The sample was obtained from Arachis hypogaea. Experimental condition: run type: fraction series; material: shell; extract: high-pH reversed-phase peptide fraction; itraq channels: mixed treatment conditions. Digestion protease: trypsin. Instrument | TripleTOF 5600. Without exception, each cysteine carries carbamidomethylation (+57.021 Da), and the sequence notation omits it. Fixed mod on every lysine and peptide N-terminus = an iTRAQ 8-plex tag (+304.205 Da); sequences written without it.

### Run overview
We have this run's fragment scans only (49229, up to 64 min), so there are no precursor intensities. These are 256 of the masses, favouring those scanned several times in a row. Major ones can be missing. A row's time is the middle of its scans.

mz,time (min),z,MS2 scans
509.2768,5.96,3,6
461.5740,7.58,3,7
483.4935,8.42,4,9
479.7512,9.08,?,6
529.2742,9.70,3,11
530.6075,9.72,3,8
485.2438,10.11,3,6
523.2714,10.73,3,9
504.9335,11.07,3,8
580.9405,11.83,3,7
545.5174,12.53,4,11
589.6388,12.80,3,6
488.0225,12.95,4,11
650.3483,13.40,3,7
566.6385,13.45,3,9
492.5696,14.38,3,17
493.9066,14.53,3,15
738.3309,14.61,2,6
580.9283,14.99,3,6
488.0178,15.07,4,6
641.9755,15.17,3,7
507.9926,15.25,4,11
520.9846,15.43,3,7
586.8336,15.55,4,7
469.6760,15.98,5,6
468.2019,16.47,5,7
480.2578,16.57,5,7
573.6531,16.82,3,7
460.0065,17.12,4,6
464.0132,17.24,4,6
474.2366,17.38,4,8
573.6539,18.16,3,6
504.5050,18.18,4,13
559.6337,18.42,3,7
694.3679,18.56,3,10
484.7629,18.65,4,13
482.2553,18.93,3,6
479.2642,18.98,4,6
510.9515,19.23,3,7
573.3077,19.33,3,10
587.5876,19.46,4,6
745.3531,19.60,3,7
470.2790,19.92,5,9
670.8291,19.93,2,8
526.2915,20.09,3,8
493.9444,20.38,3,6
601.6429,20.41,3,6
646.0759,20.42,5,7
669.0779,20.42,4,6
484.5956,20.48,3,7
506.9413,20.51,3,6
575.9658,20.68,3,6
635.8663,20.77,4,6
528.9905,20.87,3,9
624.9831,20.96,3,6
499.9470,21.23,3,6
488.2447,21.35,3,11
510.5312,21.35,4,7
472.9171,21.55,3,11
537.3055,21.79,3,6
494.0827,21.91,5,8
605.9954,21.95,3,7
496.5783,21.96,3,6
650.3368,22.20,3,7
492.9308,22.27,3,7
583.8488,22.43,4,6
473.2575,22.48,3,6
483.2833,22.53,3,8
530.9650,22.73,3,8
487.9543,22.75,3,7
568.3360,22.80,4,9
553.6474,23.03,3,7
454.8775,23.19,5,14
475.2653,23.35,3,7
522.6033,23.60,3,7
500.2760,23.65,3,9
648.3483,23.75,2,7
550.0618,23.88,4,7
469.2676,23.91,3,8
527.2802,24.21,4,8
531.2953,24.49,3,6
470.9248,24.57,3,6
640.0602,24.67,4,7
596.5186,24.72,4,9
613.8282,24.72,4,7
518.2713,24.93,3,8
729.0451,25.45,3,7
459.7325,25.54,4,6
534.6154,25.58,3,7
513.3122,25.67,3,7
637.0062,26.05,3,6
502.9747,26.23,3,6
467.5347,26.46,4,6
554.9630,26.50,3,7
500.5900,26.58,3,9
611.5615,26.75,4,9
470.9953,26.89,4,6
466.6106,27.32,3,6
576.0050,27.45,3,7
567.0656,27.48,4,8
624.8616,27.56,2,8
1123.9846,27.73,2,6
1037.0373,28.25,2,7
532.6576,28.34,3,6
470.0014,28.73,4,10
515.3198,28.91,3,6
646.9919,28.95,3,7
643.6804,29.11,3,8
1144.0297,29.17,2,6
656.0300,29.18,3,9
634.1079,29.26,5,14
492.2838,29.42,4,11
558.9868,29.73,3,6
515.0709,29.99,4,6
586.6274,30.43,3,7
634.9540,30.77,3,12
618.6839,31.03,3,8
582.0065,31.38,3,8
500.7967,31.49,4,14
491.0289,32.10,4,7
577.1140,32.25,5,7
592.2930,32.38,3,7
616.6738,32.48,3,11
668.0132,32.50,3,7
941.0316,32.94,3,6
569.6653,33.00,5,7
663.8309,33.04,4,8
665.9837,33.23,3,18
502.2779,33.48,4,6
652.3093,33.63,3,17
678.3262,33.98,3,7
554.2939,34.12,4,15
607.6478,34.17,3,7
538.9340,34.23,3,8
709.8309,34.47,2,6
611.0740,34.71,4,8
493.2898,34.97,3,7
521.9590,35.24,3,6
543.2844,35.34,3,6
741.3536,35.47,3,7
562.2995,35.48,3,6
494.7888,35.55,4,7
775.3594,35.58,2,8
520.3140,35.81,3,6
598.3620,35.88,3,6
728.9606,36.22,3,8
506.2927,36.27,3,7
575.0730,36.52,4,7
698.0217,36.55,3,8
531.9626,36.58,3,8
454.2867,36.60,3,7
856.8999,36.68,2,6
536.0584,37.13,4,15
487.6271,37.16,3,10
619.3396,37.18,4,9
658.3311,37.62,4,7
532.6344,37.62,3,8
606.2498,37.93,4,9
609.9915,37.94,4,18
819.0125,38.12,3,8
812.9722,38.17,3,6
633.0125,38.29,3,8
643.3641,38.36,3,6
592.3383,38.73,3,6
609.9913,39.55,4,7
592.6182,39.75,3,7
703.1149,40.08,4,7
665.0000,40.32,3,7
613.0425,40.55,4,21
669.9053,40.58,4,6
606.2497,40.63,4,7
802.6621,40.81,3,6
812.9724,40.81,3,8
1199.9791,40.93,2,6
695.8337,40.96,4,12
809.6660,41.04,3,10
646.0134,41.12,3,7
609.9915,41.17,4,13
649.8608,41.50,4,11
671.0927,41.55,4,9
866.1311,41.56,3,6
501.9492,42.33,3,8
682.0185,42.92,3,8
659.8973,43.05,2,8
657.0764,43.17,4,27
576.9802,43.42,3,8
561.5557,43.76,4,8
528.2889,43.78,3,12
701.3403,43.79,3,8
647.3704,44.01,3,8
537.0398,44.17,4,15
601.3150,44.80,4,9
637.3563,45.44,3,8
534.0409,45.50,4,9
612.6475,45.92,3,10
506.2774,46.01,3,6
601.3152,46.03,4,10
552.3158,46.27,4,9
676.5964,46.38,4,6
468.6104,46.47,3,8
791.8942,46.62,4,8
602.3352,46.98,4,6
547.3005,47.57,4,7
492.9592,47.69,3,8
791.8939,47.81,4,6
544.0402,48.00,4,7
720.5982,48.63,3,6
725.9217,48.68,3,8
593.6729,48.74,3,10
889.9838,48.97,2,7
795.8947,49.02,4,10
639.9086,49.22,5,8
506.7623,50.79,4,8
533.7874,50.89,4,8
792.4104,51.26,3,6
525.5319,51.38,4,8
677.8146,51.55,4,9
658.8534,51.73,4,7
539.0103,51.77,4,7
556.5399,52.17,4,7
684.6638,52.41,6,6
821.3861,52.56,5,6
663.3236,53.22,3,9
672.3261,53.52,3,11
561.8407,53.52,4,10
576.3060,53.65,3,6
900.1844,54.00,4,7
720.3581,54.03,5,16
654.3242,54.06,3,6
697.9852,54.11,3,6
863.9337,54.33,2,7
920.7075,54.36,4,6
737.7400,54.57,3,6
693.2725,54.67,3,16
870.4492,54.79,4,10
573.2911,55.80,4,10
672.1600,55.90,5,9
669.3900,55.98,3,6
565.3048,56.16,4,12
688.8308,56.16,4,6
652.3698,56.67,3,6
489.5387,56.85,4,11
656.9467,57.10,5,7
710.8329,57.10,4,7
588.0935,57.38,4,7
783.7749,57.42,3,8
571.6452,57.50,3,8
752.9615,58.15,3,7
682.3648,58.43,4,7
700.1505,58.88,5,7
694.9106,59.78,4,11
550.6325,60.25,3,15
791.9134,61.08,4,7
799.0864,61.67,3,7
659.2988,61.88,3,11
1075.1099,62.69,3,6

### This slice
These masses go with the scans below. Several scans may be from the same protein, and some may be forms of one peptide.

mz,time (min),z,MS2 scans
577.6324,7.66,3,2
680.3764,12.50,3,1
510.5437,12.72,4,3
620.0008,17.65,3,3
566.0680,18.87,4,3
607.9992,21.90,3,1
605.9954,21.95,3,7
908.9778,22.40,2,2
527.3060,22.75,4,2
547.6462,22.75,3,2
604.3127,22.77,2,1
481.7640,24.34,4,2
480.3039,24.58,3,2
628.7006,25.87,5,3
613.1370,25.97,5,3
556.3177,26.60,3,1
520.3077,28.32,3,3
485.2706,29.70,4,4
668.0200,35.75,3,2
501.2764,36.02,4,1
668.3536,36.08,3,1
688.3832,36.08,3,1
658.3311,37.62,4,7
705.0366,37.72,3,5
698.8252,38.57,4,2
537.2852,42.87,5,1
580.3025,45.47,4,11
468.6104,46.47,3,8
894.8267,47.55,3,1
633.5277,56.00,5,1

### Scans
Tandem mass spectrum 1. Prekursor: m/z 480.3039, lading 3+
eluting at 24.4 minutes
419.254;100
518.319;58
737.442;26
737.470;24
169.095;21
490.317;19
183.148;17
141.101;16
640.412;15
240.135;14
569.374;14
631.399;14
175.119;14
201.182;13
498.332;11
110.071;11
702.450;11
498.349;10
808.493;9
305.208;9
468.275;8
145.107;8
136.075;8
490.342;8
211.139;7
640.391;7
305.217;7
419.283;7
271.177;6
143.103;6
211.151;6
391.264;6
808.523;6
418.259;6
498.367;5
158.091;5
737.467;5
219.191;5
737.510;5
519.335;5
Ion assignments: [(175.119, "y1"), (498.332, "y4"), (569.374, "y5"), (640.412, "y6"), (737.467, "y7"), (808.493, "y8"), (419.254, "b1"), (518.319, "b2"), (631.399, "b3"), (702.450, "b4"), (158.091, "y1-NH3"), (271.177, "y2-NH3"), (391.264, "a1"), (490.317, "a2"), (141.101, "int(AP-CO)"), (169.095, "int(AP)"), (183.148, "int(PI-CO)"), (211.139, "int(PI)"), (240.135, "int(APA)"), (305.208, "intact tag")]
Proposed peptide: NVLAPAAPILR 0.99

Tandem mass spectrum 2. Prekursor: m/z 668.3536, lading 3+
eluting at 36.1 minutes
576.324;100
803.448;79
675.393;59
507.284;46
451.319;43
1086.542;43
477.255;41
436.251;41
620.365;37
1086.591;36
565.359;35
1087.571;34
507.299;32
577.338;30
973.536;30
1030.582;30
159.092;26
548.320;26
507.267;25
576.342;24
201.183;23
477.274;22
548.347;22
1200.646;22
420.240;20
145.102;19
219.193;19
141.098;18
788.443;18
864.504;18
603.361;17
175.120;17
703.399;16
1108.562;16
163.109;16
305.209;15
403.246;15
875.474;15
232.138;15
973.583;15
Ion assignments: [(175.120, "y1"), (232.138, "y2"), (788.443, "y7"), (875.474, "y8"), (1086.591, "y11"), (420.240, "b1"), (477.255, "b2"), (576.324, "b3"), (675.393, "b4"), (803.448, "b5"), (973.583, "b7"), (1030.582, "b8"), (548.347, "a3"), (159.092, "immonium W"), (305.209, "intact tag")]
Proposed peptide: DGVVQLGGPSWTVGLGR picked at isotope +1 0.85

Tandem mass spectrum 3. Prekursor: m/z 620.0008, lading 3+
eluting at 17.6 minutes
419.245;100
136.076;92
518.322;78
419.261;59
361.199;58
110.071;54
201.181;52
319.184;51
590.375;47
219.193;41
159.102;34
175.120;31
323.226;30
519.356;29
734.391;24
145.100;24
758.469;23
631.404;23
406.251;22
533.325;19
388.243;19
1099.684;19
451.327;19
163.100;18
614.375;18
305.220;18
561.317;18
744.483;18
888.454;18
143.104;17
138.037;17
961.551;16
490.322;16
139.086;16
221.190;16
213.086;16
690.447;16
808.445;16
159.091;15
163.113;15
Ion assignments: [(175.120, "y1")]
Proposed peptide: VMRNPVVDPQDQR 0.60 / PETIESLFYLWR 0.15
More than one peptide fits the precursor and some of the fragments.

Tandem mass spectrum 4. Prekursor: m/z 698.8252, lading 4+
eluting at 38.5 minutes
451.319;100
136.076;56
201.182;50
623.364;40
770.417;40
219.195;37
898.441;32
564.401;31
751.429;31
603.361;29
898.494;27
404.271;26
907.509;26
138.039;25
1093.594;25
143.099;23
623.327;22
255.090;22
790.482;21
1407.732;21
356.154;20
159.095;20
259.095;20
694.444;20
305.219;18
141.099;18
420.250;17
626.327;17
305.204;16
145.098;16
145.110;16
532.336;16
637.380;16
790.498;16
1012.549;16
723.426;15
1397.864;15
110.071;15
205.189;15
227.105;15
Ion assignments: [(451.319, "y1"), (637.380, "y2"), (694.444, "y3"), (751.429, "y4"), (623.327, "b3"), (770.417, "b4"), (898.494, "b5"), (626.327, "y9-H2O^2"), (356.154, "int(PSGN)"), (136.076, "immonium Y")]
Proposed peptide: NFGFQLYM(ox)SDPSGNYGGWK 0.90

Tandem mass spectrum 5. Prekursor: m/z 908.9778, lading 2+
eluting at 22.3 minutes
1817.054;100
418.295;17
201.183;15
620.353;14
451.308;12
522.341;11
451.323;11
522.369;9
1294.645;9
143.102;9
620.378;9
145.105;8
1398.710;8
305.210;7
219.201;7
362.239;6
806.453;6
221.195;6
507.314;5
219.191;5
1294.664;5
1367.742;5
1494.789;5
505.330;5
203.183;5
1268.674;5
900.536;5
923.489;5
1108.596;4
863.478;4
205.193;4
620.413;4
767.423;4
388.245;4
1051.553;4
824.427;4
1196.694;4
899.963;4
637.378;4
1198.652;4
Ion assignments: [(451.323, "y1"), (522.369, "y2"), (637.378, "y3"), (1196.694, "y9"), (1398.710, "y11"), (418.295, "b1"), (505.330, "b2"), (620.353, "b3"), (767.423, "b4"), (824.427, "b5"), (923.489, "b6"), (1051.553, "b7"), (1108.596, "b8"), (1294.664, "b10"), (806.453, "b5-H2O"), (899.963, "precursor-NH3^2"), (305.210, "intact tag")]
Proposed peptide: LSDFGVQGADAK picked at isotope +1 0.90

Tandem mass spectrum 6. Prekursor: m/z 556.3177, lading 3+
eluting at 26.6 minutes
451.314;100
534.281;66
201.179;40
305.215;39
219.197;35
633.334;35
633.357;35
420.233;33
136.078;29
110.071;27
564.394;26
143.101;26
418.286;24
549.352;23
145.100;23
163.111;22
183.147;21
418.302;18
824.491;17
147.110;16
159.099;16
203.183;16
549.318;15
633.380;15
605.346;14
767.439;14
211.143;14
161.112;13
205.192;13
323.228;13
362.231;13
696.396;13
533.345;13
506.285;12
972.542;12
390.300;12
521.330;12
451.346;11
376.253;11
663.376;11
Ion assignments: [(451.314, "y1"), (564.394, "y2"), (824.491, "y4"), (420.233, "b1"), (534.281, "b2"), (633.357, "b3"), (972.542, "b6"), (506.285, "a2"), (605.346, "a3"), (305.215, "intact tag")]
Proposed peptide: DNVPLEMLK 0.99

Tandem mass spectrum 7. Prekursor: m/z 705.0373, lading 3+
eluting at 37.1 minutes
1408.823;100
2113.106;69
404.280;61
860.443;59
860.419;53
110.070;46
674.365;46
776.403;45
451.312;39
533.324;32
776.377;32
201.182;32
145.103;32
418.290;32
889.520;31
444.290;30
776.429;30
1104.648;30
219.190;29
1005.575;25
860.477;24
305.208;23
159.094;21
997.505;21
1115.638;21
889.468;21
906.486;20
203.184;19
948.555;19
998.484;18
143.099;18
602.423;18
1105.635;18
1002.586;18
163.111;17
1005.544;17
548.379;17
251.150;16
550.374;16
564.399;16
Ion assignments: [(674.365, "y6"), (860.443, "y7"), (997.505, "y8"), (418.290, "b1"), (533.324, "b2"), (776.403, "b4"), (889.468, "b5"), (1002.586, "b6"), (1115.638, "b7"), (110.070, "immonium H"), (159.094, "immonium W"), (305.208, "intact tag")]
Proposed peptide: LDENLLLHWSGVQQR picked at isotope +1 0.99

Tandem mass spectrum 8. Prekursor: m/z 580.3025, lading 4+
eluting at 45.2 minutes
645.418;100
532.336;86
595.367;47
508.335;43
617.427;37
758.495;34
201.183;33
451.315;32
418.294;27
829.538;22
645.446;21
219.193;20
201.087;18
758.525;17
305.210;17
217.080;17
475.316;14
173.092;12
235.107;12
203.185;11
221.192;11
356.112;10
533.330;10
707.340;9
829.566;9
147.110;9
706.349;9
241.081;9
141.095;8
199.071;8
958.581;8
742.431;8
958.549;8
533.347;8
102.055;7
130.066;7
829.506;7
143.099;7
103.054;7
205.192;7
Ion assignments: [(451.315, "y1"), (508.335, "y2"), (595.367, "y3"), (742.431, "y4"), (418.294, "b1"), (475.316, "b2"), (532.336, "b3"), (645.418, "b4"), (758.495, "b5"), (829.538, "b6"), (958.581, "b7"), (617.427, "a4"), (173.092, "int(AE-CO)"), (199.071, "int(SE-H2O)"), (201.087, "int(AE)"), (217.080, "int(SE)"), (235.107, "int(FS)"), (102.055, "immonium E"), (305.210, "intact tag"), (533.347, "b3+i")]
Proposed peptide: LGGLLAEASSEEDFSGK 0.99

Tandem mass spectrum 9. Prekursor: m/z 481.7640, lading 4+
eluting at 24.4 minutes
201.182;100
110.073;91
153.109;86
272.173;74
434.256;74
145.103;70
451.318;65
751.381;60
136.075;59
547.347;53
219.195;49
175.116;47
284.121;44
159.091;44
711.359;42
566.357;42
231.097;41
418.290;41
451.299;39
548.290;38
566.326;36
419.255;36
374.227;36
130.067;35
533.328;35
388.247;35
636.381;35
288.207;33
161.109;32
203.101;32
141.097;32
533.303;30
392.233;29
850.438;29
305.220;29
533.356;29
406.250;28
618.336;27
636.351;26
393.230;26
Ion assignments: [(175.116, "y1"), (272.173, "y2"), (636.351, "y5"), (751.381, "y6"), (850.438, "y7"), (418.290, "b1"), (533.328, "b2"), (110.073, "immonium H")]
Proposed peptide: IDTPTELVDLNHPR 0.99

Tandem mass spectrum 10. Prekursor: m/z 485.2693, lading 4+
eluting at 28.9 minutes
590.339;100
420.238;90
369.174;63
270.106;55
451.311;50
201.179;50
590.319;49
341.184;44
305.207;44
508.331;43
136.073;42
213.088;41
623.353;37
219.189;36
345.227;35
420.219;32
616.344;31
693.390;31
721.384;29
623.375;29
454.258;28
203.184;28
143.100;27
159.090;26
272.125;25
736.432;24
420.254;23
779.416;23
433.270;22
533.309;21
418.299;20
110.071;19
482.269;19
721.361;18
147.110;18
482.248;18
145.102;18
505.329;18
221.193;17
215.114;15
Ion assignments: [(451.311, "y1"), (508.331, "y2"), (623.375, "y3"), (736.432, "y4"), (420.238, "b1"), (533.309, "b2"), (590.339, "b3"), (721.384, "b4"), (505.329, "a2"), (693.390, "a4"), (270.106, "int(PDG)"), (272.125, "int(DGV)"), (369.174, "int(PDGV)"), (482.248, "int(PDGVL)"), (305.207, "intact tag")]
Proposed peptide: DLGMPDGVLIN(deam)GK 0.99

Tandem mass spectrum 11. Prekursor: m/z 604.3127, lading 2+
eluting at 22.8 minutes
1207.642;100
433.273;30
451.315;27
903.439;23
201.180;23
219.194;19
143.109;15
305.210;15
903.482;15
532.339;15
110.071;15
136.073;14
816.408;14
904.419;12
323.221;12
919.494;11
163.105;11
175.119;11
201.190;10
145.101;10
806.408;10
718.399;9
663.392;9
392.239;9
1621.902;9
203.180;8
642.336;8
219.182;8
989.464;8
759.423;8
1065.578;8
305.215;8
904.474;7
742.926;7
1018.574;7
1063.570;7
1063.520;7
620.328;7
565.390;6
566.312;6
Ion assignments: [(175.119, "y1"), (566.312, "y4"), (816.408, "y6"), (392.239, "b1"), (642.336, "b3"), (1207.642, "precursor"), (136.073, "immonium Y"), (305.210, "intact tag")]
Proposed peptide: SYSFMLR 0.90

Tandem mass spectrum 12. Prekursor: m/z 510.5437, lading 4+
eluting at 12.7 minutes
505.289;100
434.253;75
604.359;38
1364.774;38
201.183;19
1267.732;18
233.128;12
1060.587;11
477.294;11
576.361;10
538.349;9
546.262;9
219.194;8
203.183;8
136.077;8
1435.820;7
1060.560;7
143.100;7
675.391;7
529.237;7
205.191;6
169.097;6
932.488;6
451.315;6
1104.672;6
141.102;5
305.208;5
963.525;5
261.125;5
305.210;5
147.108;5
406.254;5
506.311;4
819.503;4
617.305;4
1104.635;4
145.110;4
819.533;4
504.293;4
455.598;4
Ion assignments: [(451.315, "y1"), (538.349, "y2"), (819.533, "y5"), (1104.672, "y7"), (1267.732, "y8"), (1364.774, "y9"), (455.598, "y9^3"), (1435.820, "y10"), (434.253, "b1"), (505.289, "b2"), (604.359, "b3"), (675.391, "b4"), (406.254, "a1"), (477.294, "a2"), (576.361, "a3"), (141.102, "int(AP-CO)"), (169.097, "int(AP)"), (233.128, "int(PY-CO)"), (261.125, "int(PY)"), (546.262, "int(PYER)"), (136.077, "immonium Y"), (305.210, "intact tag")]
Proposed peptide: EAVAPYERPALSK 0.99

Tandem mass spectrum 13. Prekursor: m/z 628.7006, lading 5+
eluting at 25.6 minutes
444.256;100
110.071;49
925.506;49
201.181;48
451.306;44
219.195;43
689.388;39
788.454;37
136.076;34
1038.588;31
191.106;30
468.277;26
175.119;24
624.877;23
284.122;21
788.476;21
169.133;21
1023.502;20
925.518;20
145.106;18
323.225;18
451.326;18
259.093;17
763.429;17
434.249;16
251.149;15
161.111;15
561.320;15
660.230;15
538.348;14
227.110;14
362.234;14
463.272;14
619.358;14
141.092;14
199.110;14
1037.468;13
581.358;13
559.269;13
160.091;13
Ion assignments: [(175.119, "y1"), (444.256, "y4"), (559.269, "y5"), (362.234, "b1"), (561.320, "b3"), (689.388, "b4"), (788.454, "b5"), (925.518, "b6"), (463.272, "b6^2"), (1038.588, "b7"), (624.877, "b9^2"), (199.110, "int(PT)"), (251.149, "int(HI)"), (284.122, "int(PEG)"), (660.230, "int(PEGCTD)"), (110.071, "immonium H"), (136.076, "immonium Y")]
Proposed peptide: GAQQVHIPIPEGCTDPVAENYDPTAR 0.90

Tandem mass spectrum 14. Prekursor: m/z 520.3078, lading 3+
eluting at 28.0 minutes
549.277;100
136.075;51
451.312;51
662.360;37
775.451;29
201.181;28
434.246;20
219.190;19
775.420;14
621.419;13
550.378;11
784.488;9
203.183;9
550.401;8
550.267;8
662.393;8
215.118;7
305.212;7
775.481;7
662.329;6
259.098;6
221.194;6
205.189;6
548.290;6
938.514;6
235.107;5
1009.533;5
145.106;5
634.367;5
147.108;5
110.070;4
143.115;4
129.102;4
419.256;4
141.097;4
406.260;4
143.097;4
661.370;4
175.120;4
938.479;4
Ion assignments: [(451.312, "y1"), (550.378, "y2"), (621.419, "y3"), (784.488, "y4"), (434.246, "b1"), (549.277, "b2"), (662.360, "b3"), (775.451, "b4"), (938.514, "b5"), (1009.533, "b6"), (406.260, "a1"), (634.367, "a3"), (235.107, "int(YA)"), (136.075, "immonium Y"), (305.212, "intact tag")]
Proposed peptide: EDILYAVK 0.99

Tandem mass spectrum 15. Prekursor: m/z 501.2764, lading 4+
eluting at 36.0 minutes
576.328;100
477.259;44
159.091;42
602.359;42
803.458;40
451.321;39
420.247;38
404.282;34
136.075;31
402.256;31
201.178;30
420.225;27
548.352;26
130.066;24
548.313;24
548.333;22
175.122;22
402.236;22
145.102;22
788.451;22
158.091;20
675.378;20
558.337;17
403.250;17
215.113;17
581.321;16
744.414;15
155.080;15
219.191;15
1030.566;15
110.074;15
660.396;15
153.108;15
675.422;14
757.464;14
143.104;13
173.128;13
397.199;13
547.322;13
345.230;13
Ion assignments: [(175.122, "y1"), (345.230, "y3"), (402.256, "y4"), (602.359, "y6"), (788.451, "y7"), (420.247, "b1"), (477.259, "b2"), (576.328, "b3"), (675.378, "b4"), (803.458, "b5"), (1030.566, "b8"), (158.091, "y1-NH3"), (215.113, "y2-NH3"), (558.337, "b3-H2O"), (548.333, "a3"), (155.080, "int(GP)"), (159.091, "immonium W")]
Proposed peptide: DGVVQLGGPSWTVGLGR 0.99

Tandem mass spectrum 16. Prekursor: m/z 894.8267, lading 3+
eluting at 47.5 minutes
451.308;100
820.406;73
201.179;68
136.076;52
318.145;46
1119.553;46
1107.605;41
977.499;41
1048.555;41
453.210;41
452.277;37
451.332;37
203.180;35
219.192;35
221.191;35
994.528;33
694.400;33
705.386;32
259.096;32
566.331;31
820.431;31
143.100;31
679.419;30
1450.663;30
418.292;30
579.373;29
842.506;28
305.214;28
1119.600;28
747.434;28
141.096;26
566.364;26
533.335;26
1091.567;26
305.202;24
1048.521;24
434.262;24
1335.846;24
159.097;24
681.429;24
Ion assignments: [(451.308, "y1"), (681.429, "y3"), (434.262, "b1"), (533.335, "b2"), (747.434, "b4"), (977.499, "b6"), (694.400, "y11-H2O^2"), (159.097, "immonium W"), (305.214, "intact tag")]
Proposed peptide: EVDVTEWNGDILAVGVTEK 0.90

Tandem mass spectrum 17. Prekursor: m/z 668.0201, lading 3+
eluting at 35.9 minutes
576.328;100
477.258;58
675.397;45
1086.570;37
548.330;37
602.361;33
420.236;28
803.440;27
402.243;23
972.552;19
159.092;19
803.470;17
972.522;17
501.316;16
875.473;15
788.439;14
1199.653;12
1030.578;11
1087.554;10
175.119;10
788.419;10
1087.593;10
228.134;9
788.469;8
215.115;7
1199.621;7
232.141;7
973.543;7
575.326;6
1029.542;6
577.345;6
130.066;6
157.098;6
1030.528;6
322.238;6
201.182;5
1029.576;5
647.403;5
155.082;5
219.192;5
The same neutral mass as scan 15, at another charge and at about the same time. The peaks in common include that scan's b1, b2, b3, b5, b8, y1, y6 and y7.
Ion assignments: [(175.119, "y1"), (232.141, "y2"), (402.243, "y4"), (501.316, "y5"), (602.361, "y6"), (788.439, "y7"), (875.473, "y8"), (972.522, "y9"), (1029.542, "y10"), (1086.570, "y11"), (1199.653, "y12"), (420.236, "b1"), (477.258, "b2"), (576.328, "b3"), (675.397, "b4"), (803.470, "b5"), (973.543, "b7"), (1030.578, "b8"), (215.115, "y2-NH3"), (548.330, "a3"), (647.403, "a4"), (155.082, "int(GP)"), (157.098, "int(GV)"), (228.134, "int(VQ)"), (159.092, "immonium W"), (1030.528, "y10+i")]
Proposed peptide: DGVVQLGGPSWTVGLGR 0.99

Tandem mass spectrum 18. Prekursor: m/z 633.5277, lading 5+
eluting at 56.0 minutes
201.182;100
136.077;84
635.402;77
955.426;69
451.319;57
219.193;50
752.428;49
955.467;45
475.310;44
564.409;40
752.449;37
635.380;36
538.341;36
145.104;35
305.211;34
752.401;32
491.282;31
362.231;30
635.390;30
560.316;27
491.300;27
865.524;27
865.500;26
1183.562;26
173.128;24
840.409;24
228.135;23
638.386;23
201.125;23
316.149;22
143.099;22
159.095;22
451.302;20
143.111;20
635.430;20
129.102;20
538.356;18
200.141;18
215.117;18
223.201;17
Ion assignments: [(451.319, "y1"), (538.356, "y2"), (635.402, "y3"), (491.300, "b1"), (840.409, "b4"), (955.426, "b5"), (1183.562, "b7"), (560.316, "b2-H2O"), (316.149, "int(VTD)"), (136.077, "immonium Y"), (305.211, "intact tag")]
Proposed peptide: WSFDDVQ(deam)VTDISLADYIGVVPSK 0.50 / WSFDDVQVTDISLADYIGVVPSK picked at isotope +1 0.40
Either deamidation, or the instrument picked a heavier isotope.

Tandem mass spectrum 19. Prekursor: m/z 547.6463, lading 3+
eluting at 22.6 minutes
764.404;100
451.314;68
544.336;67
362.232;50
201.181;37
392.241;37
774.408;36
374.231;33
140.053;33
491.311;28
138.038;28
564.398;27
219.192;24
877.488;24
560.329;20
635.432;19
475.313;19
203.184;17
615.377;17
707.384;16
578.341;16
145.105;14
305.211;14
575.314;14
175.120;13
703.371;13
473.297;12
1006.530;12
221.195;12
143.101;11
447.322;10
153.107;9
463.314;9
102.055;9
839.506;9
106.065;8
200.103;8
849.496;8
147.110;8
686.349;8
Ion assignments: [(451.314, "y1"), (564.398, "y2"), (635.432, "y3"), (392.241, "b1"), (491.311, "b2"), (578.341, "b3"), (707.384, "b4"), (764.404, "b5"), (877.488, "b6"), (1006.530, "b7"), (374.231, "y4-NH3^2"), (473.297, "b2-H2O"), (560.329, "b3-H2O"), (463.314, "a2"), (849.496, "a6"), (102.055, "immonium E"), (305.211, "intact tag")]
Proposed peptide: SVSEGLEALK 0.99

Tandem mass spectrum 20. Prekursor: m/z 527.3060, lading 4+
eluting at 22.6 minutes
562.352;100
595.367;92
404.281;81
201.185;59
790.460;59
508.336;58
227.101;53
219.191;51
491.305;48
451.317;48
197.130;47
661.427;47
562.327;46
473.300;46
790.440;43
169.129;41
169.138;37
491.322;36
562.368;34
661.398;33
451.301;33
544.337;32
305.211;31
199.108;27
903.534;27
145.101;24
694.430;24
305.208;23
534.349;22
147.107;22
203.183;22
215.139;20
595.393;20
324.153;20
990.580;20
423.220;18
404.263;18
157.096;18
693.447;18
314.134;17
Ion assignments: [(451.317, "y1"), (508.336, "y2"), (595.367, "y3"), (694.430, "y4"), (404.281, "b1"), (491.305, "b2"), (562.352, "b3"), (661.427, "b4"), (790.460, "b5"), (903.534, "b6"), (990.580, "b7"), (473.300, "b2-H2O"), (544.337, "b3-H2O"), (534.349, "a3"), (169.129, "int(PV-CO)"), (197.130, "int(PV)"), (199.108, "int(PE-CO)"), (227.101, "int(PE)"), (314.134, "int(SPE)"), (324.153, "int(PEP)"), (423.220, "int(PEPV)"), (305.211, "intact tag")]
Proposed peptide: VSAVEISPEPVVSGK 0.99

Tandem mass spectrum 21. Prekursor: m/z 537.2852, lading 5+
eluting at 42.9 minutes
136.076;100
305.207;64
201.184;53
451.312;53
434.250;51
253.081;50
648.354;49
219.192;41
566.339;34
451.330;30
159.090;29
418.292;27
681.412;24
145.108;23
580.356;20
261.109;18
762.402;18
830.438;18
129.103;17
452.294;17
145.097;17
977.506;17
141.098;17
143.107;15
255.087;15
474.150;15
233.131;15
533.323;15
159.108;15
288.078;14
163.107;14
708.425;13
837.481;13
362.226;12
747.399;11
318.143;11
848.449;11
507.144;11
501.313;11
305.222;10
The same neutral mass as scan 16, in a different charge state, but 5 min earlier. Recurring here: that scan's b1, b2, b6 and y1.
Ion assignments: [(451.312, "y1"), (580.356, "y2"), (681.412, "y3"), (837.481, "y5"), (434.250, "b1"), (533.323, "b2"), (648.354, "b3"), (747.399, "b4"), (848.449, "b5"), (977.506, "b6"), (830.438, "b5-H2O"), (159.090, "immonium W"), (305.207, "intact tag")]
Proposed peptide: EVDVTEWNGDILAVGVTEK 0.99

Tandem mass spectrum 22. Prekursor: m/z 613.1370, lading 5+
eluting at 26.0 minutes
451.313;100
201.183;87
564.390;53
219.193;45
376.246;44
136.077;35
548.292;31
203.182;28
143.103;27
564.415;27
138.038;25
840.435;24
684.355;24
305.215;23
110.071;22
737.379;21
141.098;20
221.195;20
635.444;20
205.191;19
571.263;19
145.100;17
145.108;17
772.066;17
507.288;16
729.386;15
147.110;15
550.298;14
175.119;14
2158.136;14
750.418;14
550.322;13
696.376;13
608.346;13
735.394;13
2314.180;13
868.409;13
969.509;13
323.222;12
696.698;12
Ion assignments: [(451.313, "y1"), (564.390, "y2"), (635.444, "y3"), (548.292, "b2"), (696.376, "b12^3"), (729.386, "b13^3"), (2314.180, "b14"), (772.066, "b14^3"), (840.435, "int(DYKE)"), (136.077, "immonium Y"), (305.215, "intact tag")]
Proposed peptide: QDYKEDITREEAVQLALK 0.90

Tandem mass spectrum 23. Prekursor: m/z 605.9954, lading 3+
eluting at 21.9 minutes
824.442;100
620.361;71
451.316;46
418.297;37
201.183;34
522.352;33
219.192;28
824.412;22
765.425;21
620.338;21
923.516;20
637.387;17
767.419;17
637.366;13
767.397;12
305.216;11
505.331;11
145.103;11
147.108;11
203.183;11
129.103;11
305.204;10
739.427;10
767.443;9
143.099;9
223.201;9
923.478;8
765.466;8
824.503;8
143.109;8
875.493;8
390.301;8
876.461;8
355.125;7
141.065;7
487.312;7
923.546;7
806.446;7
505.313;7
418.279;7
Ion assignments: [(451.316, "y1"), (522.352, "y2"), (637.387, "y3"), (765.425, "y5"), (418.297, "b1"), (505.331, "b2"), (620.361, "b3"), (767.419, "b4"), (824.442, "b5"), (923.516, "b6"), (875.493, "y6-H2O"), (876.461, "y6-NH3"), (487.312, "b2-H2O"), (806.446, "b5-H2O"), (390.301, "a1"), (739.427, "a4"), (305.216, "intact tag")]
Proposed peptide: LSDFGVQGADAK 0.99

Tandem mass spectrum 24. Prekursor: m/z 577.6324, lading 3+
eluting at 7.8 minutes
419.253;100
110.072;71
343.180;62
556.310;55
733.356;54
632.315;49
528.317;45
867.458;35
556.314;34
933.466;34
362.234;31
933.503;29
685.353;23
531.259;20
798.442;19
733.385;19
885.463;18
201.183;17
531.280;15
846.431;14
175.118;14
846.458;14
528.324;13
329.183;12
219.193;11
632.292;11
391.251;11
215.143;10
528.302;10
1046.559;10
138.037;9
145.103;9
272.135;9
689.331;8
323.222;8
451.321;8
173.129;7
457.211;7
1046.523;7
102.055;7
Ion assignments: [(175.118, "y1"), (531.259, "y6"), (632.315, "y7"), (733.356, "y8"), (846.431, "y9"), (933.466, "y10"), (1046.559, "y11"), (362.234, "b1"), (419.253, "b2"), (556.314, "b3"), (685.353, "b4"), (343.180, "b4^2"), (798.442, "b5"), (885.463, "b6"), (272.135, "y3-NH3"), (457.211, "y5-NH3"), (867.458, "b6-H2O"), (391.251, "a2"), (528.317, "a3"), (102.055, "immonium E"), (110.072, "immonium H")]
Proposed peptide: GGHELSLTTGNAGGR 0.99

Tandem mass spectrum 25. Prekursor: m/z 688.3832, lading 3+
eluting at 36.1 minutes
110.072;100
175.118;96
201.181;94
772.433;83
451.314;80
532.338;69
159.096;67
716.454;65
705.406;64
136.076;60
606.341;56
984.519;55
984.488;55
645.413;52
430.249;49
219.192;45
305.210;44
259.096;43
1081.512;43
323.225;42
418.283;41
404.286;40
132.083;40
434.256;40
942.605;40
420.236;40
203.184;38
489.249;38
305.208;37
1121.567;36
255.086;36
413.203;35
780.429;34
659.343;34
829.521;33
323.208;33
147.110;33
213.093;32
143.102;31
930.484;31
Ion assignments: [(175.118, "y1"), (489.249, "y5"), (659.343, "y7"), (772.433, "y8"), (984.519, "y10"), (1121.567, "y11"), (418.283, "b1"), (532.338, "b2"), (645.413, "b3"), (716.454, "b4"), (829.521, "b5"), (942.605, "b6"), (110.072, "immonium H"), (305.210, "intact tag")]
Proposed peptide: LNIAIIHPDLGIGGAER 0.99

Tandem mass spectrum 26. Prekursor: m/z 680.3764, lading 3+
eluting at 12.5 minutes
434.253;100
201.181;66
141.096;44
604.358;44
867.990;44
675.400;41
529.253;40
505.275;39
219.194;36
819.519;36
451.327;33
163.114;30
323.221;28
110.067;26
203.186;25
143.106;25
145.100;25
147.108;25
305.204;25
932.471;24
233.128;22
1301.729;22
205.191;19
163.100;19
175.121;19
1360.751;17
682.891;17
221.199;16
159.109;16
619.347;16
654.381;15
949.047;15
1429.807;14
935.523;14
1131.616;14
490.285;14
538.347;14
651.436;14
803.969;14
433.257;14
Same neutral mass as scan 12, in a different charge state and at about the same time. The peaks in common include that scan's b1, b3, b4, y2 and y5.
Ion assignments: [(451.327, "y1"), (538.347, "y2"), (651.436, "y3"), (819.519, "y5"), (682.891, "y9^2"), (434.253, "b1"), (505.275, "b2"), (604.358, "b3"), (675.400, "b4"), (935.523, "b6")]
Proposed peptide: EAVAPYERPALSK 0.99

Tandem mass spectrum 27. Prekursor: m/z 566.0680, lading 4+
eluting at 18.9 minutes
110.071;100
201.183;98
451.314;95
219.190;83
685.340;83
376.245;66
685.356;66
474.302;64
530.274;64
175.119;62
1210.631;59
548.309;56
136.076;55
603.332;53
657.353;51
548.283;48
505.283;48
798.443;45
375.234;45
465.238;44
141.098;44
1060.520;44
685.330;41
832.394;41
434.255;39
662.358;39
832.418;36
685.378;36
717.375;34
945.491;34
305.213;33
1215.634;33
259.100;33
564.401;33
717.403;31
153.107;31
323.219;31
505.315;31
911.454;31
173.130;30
Ion assignments: [(451.314, "y1"), (564.401, "y2"), (1210.631, "b5"), (662.358, "b6^2"), (305.213, "intact tag")]
Proposed peptide: DNKN(deam)ELLTCIK 0.40 / DN(deam)KNELLTCIK 0.35
Too few site-determining ions to place the modification firmly.

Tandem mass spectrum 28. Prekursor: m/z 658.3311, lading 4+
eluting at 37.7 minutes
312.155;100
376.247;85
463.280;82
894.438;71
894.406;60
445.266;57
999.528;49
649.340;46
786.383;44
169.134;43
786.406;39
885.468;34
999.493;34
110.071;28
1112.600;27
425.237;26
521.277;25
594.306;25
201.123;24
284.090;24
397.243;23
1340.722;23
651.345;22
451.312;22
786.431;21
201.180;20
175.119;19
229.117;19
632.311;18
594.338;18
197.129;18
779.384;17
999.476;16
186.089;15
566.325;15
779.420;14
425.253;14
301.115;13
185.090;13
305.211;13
Ion assignments: [(175.119, "y1"), (521.277, "y4"), (649.340, "y5"), (786.406, "y6"), (885.468, "y7"), (999.528, "y8"), (1112.600, "y9"), (1340.722, "y11"), (376.247, "b1"), (463.280, "b2"), (594.338, "b3"), (651.345, "b4"), (779.420, "b5"), (894.438, "b6"), (632.311, "y5-NH3"), (445.266, "b2-H2O"), (566.325, "a3"), (169.134, "int(PV-CO)"), (185.090, "int(SP)"), (186.089, "int(GQ)"), (197.129, "int(PV)"), (201.123, "int(LS)"), (229.117, "int(DL)"), (301.115, "int(GQD)"), (312.155, "int(PVD)"), (397.243, "int(LSPV)"), (425.237, "int(PVDL)"), (110.071, "immonium H"), (305.211, "intact tag")]
Proposed peptide: ASMGQDLSPVDLINVHQFAQR 0.99

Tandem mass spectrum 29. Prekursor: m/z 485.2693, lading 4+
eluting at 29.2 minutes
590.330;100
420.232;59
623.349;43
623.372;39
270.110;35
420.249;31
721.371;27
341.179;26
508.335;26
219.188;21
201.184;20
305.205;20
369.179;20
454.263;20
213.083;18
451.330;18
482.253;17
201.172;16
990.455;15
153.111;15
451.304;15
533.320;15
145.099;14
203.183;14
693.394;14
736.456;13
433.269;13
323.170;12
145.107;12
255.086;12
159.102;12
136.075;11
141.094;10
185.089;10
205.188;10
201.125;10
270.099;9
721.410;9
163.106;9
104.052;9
The same precursor as scan 10 and at about the same time. The peaks in common include scan 10's b1, b2, b3, b4, y2 and y3.
Ion assignments: [(451.330, "y1"), (508.335, "y2"), (623.372, "y3"), (736.456, "y4"), (420.232, "b1"), (533.320, "b2"), (590.330, "b3"), (721.371, "b4"), (990.455, "b7"), (693.394, "a4"), (270.110, "int(PDG)"), (369.179, "int(PDGV)"), (482.253, "int(PDGVL)"), (104.052, "immonium M"), (305.205, "intact tag")]
Proposed peptide: DLGMPDGVLIN(deam)GK 0.99

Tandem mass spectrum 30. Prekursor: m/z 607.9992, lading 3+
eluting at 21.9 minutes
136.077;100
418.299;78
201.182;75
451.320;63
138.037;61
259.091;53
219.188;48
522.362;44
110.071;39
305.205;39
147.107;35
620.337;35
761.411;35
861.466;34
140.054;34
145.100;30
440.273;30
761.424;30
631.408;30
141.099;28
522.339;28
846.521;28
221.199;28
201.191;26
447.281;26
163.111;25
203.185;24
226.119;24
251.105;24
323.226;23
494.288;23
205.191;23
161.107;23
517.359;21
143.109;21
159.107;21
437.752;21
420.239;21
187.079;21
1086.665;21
Ion assignments: [(451.320, "y1"), (522.362, "y2"), (418.299, "b1"), (517.359, "b2"), (631.408, "b3"), (861.466, "b5"), (136.077, "immonium Y")]
Proposed peptide: IVNDN(deam)YLYAK 0.95

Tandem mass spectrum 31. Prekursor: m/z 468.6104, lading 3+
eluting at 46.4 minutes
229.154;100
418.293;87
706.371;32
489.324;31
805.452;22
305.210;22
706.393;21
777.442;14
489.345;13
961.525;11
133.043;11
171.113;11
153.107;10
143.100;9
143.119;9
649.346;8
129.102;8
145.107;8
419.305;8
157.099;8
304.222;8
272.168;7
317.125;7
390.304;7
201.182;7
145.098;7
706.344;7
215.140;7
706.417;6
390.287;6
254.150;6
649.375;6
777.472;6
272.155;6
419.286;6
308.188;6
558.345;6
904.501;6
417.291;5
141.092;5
Ion assignments: [(229.154, "y2"), (418.293, "b1"), (489.324, "b2"), (649.375, "b3"), (706.393, "b4"), (805.452, "b5"), (904.501, "b6"), (961.525, "b7"), (390.304, "a1"), (129.102, "int(GV-CO)"), (143.119, "int(GL-CO)"), (157.099, "int(GV)"), (171.113, "int(GL)"), (215.140, "int(LT)"), (254.150, "int(GLT-H2O)"), (272.155, "int(GLT)"), (317.125, "int(CGV)"), (133.043, "immonium C(cam)"), (305.210, "intact tag")]
Proposed peptide: LACGVVGLTPL 0.99

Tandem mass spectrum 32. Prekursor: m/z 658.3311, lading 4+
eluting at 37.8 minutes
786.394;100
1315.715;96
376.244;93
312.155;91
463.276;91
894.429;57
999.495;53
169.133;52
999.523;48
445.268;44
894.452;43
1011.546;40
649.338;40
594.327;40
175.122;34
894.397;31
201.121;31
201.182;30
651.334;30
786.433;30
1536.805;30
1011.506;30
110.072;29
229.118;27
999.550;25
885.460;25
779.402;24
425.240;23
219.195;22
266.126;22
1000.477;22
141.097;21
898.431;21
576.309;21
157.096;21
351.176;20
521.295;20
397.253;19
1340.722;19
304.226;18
Same precursor as scan 28 and at about the same time. Recurring here: that scan's b4, b6, y1, y5, y6, y7, y8 and y11.
Ion assignments: [(175.122, "y1"), (521.295, "y4"), (649.338, "y5"), (786.394, "y6"), (885.460, "y7"), (999.523, "y8"), (1340.722, "y11"), (1536.805, "y13"), (376.244, "b1"), (463.276, "b2"), (594.327, "b3"), (651.334, "b4"), (779.402, "b5"), (894.429, "b6"), (445.268, "b2-H2O"), (576.309, "b3-H2O"), (201.121, "int(LS)"), (229.118, "int(DL)"), (266.126, "int(HQ)"), (312.155, "int(PVD)"), (351.176, "int(NVH)"), (425.240, "int(PVDL)"), (110.072, "immonium H")]
Proposed peptide: ASMGQDLSPVDLINVHQFAQR 0.99

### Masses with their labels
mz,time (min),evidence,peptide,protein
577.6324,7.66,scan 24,GGHELSLTTGNAGGR,Superoxide dismutase [Cu-Zn] (A0A445E4U2)
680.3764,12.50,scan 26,EAVAPYERPALSK,monodehydroascorbate reductase (NADH) (A0A445E7N6)
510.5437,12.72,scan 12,EAVAPYERPALSK,monodehydroascorbate reductase (NADH) (A0A445E7N6)
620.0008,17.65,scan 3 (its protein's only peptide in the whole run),VMRNPVVDPQDQR (uncertain),"Uncharacterized protein (A0A445EEI4), if the peptide is right (rests on one peptide)"
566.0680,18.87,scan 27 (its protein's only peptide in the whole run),DNKN(deam)ELLTCIK (only a guess),"MD-2-related lipid-recognition domain-containing protein (A0A445A645), if the peptide is right (rests on one peptide)"
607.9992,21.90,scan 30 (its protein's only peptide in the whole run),IVNDN(deam)YLYAK,Nucleolar protein 56 (A0A445ATJ3) (rests on one peptide)
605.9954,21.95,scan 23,LSDFGVQGADAK,monodehydroascorbate reductase (NADH) (A0A445E7N6)
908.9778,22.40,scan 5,LSDFGVQGADAK picked at isotope +1,monodehydroascorbate reductase (NADH) (A0A445E7N6)
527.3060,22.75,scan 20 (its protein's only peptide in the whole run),VSAVEISPEPVVSGK,MD-2-related lipid-recognition domain-containing protein (A0A445A645) (rests on one peptide)
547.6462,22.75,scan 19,SVSEGLEALK,a variant or close relative of Subtilisin-like protease (A0A445DC69)
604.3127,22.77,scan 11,SYSFMLR,"Sulfite reductase [ferredoxin], chloroplastic (A0A445A5G2)"
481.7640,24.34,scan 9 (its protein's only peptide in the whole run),IDTPTELVDLNHPR,2-oxoglutarate-dependent dioxygenase DAO (A0A445ECP4) (rests on one peptide)
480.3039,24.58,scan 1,NVLAPAAPILR,"Sulfite reductase [ferredoxin], chloroplastic (A0A445A5G2)"
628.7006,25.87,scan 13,GAQQVHIPIPEGCTDPVAENYDPTAR,"a variant or close relative of Ribulose bisphosphate carboxylase/oxygenase activase, chloroplastic (A0A444YCV9)"
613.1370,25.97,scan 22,QDYKEDITREEAVQLALK,Proteasome subunit alpha type (A0A444ZK37)
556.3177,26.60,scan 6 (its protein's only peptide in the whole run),DNVPLEMLK,Lipoxygenase (A0A0D4CI32) (rests on one peptide)
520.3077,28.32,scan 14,EDILYAVK,"Sulfite reductase [ferredoxin], chloroplastic (A0A445A5G2)"
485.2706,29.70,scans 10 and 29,DLGMPDGVLIN(deam)GK,Monocopper oxidase-like protein (A0A445ASR0)
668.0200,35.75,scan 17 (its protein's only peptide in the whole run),DGVVQLGGPSWTVGLGR,Peroxidase (A0A445BYE3) (rests on one peptide)
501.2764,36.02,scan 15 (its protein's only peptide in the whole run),DGVVQLGGPSWTVGLGR,Peroxidase (A0A445BYE3) (rests on one peptide)
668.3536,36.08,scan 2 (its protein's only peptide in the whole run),DGVVQLGGPSWTVGLGR picked at isotope +1,Peroxidase (A0A445BYE3) (rests on one peptide)
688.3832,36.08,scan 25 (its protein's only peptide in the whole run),LNIAIIHPDLGIGGAER,"Alpha-1,3/1,6-mannosyltransferase ALG2 (A0A445CI58) (rests on one peptide)"
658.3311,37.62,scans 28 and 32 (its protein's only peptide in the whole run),ASMGQDLSPVDLINVHQFAQR,Nucleolar protein 56 (A0A445ATJ3) (rests on one peptide)
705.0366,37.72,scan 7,LDENLLLHWSGVQQR picked at isotope +1,Monocopper oxidase-like protein (A0A445ASR0)
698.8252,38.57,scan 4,NFGFQLYM(ox)SDPSGNYGGWK,Proteasome subunit alpha type (A0A444ZK37)
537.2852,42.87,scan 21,EVDVTEWNGDILAVGVTEK,Cytosol aminopeptidase domain-containing protein (A0A445EN18)
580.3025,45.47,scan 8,LGGLLAEASSEEDFSGK,Cytosol aminopeptidase domain-containing protein (A0A445EN18)
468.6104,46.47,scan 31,LACGVVGLTPL,Superoxide dismutase [Cu-Zn] (A0A445E4U2)
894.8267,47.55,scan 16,EVDVTEWNGDILAVGVTEK,Cytosol aminopeptidase domain-containing protein (A0A445EN18)
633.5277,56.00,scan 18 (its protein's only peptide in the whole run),WSFDDVQ(deam)VTDISLADYIGVVPSK (uncertain),RING-type E3 ubiquitin transferase (A0A445CM38) (rests on one peptide)

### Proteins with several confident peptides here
- Scans 1, 11 and 14: 3 peptides of Sulfite reductase [ferredoxin], chloroplastic (Ahy_B03g067018, A0A445A5G2). These scans cover residues 123-129, 199-209 and 346-353 of its 688 residues.
- Scans 4 and 22: 2 peptides of Proteasome subunit alpha type (Ahy_B04g071125, A0A444ZK37). These scans cover residues 142-160 and 177-194 of its 250 residues.
- Scans 5, 12, 23 and 26: 2 peptides of monodehydroascorbate reductase (NADH) (Ahy_A02g005596, A0A445E7N6). These scans cover residues 39-51 and 128-139 of its 433 residues.
- Scans 7, 10 and 29: 2 peptides of Monocopper oxidase-like protein (Ahy_B01g053834, A0A445ASR0). These scans cover residues 81-95 and 190-202 of its 595 residues.
- Scans 8, 16 and 21: 2 peptides of Cytosol aminopeptidase domain-containing protein (Ahy_A01g001368, A0A445EN18). These scans cover residues 77-95 and 117-133 of its 576 residues.
- Scans 24 and 31: 2 peptides of Superoxide dismutase [Cu-Zn] (Ahy_A03g016970, A0A445E4U2). These scans cover residues 182-207 of its 207 residues.
- Scans 28, 30 and 32: 2 peptides of Nucleolar protein 56 (Ahy_B01g054228, A0A445ATJ3). These scans cover residues 206-215 and 253-273 of its 560 residues.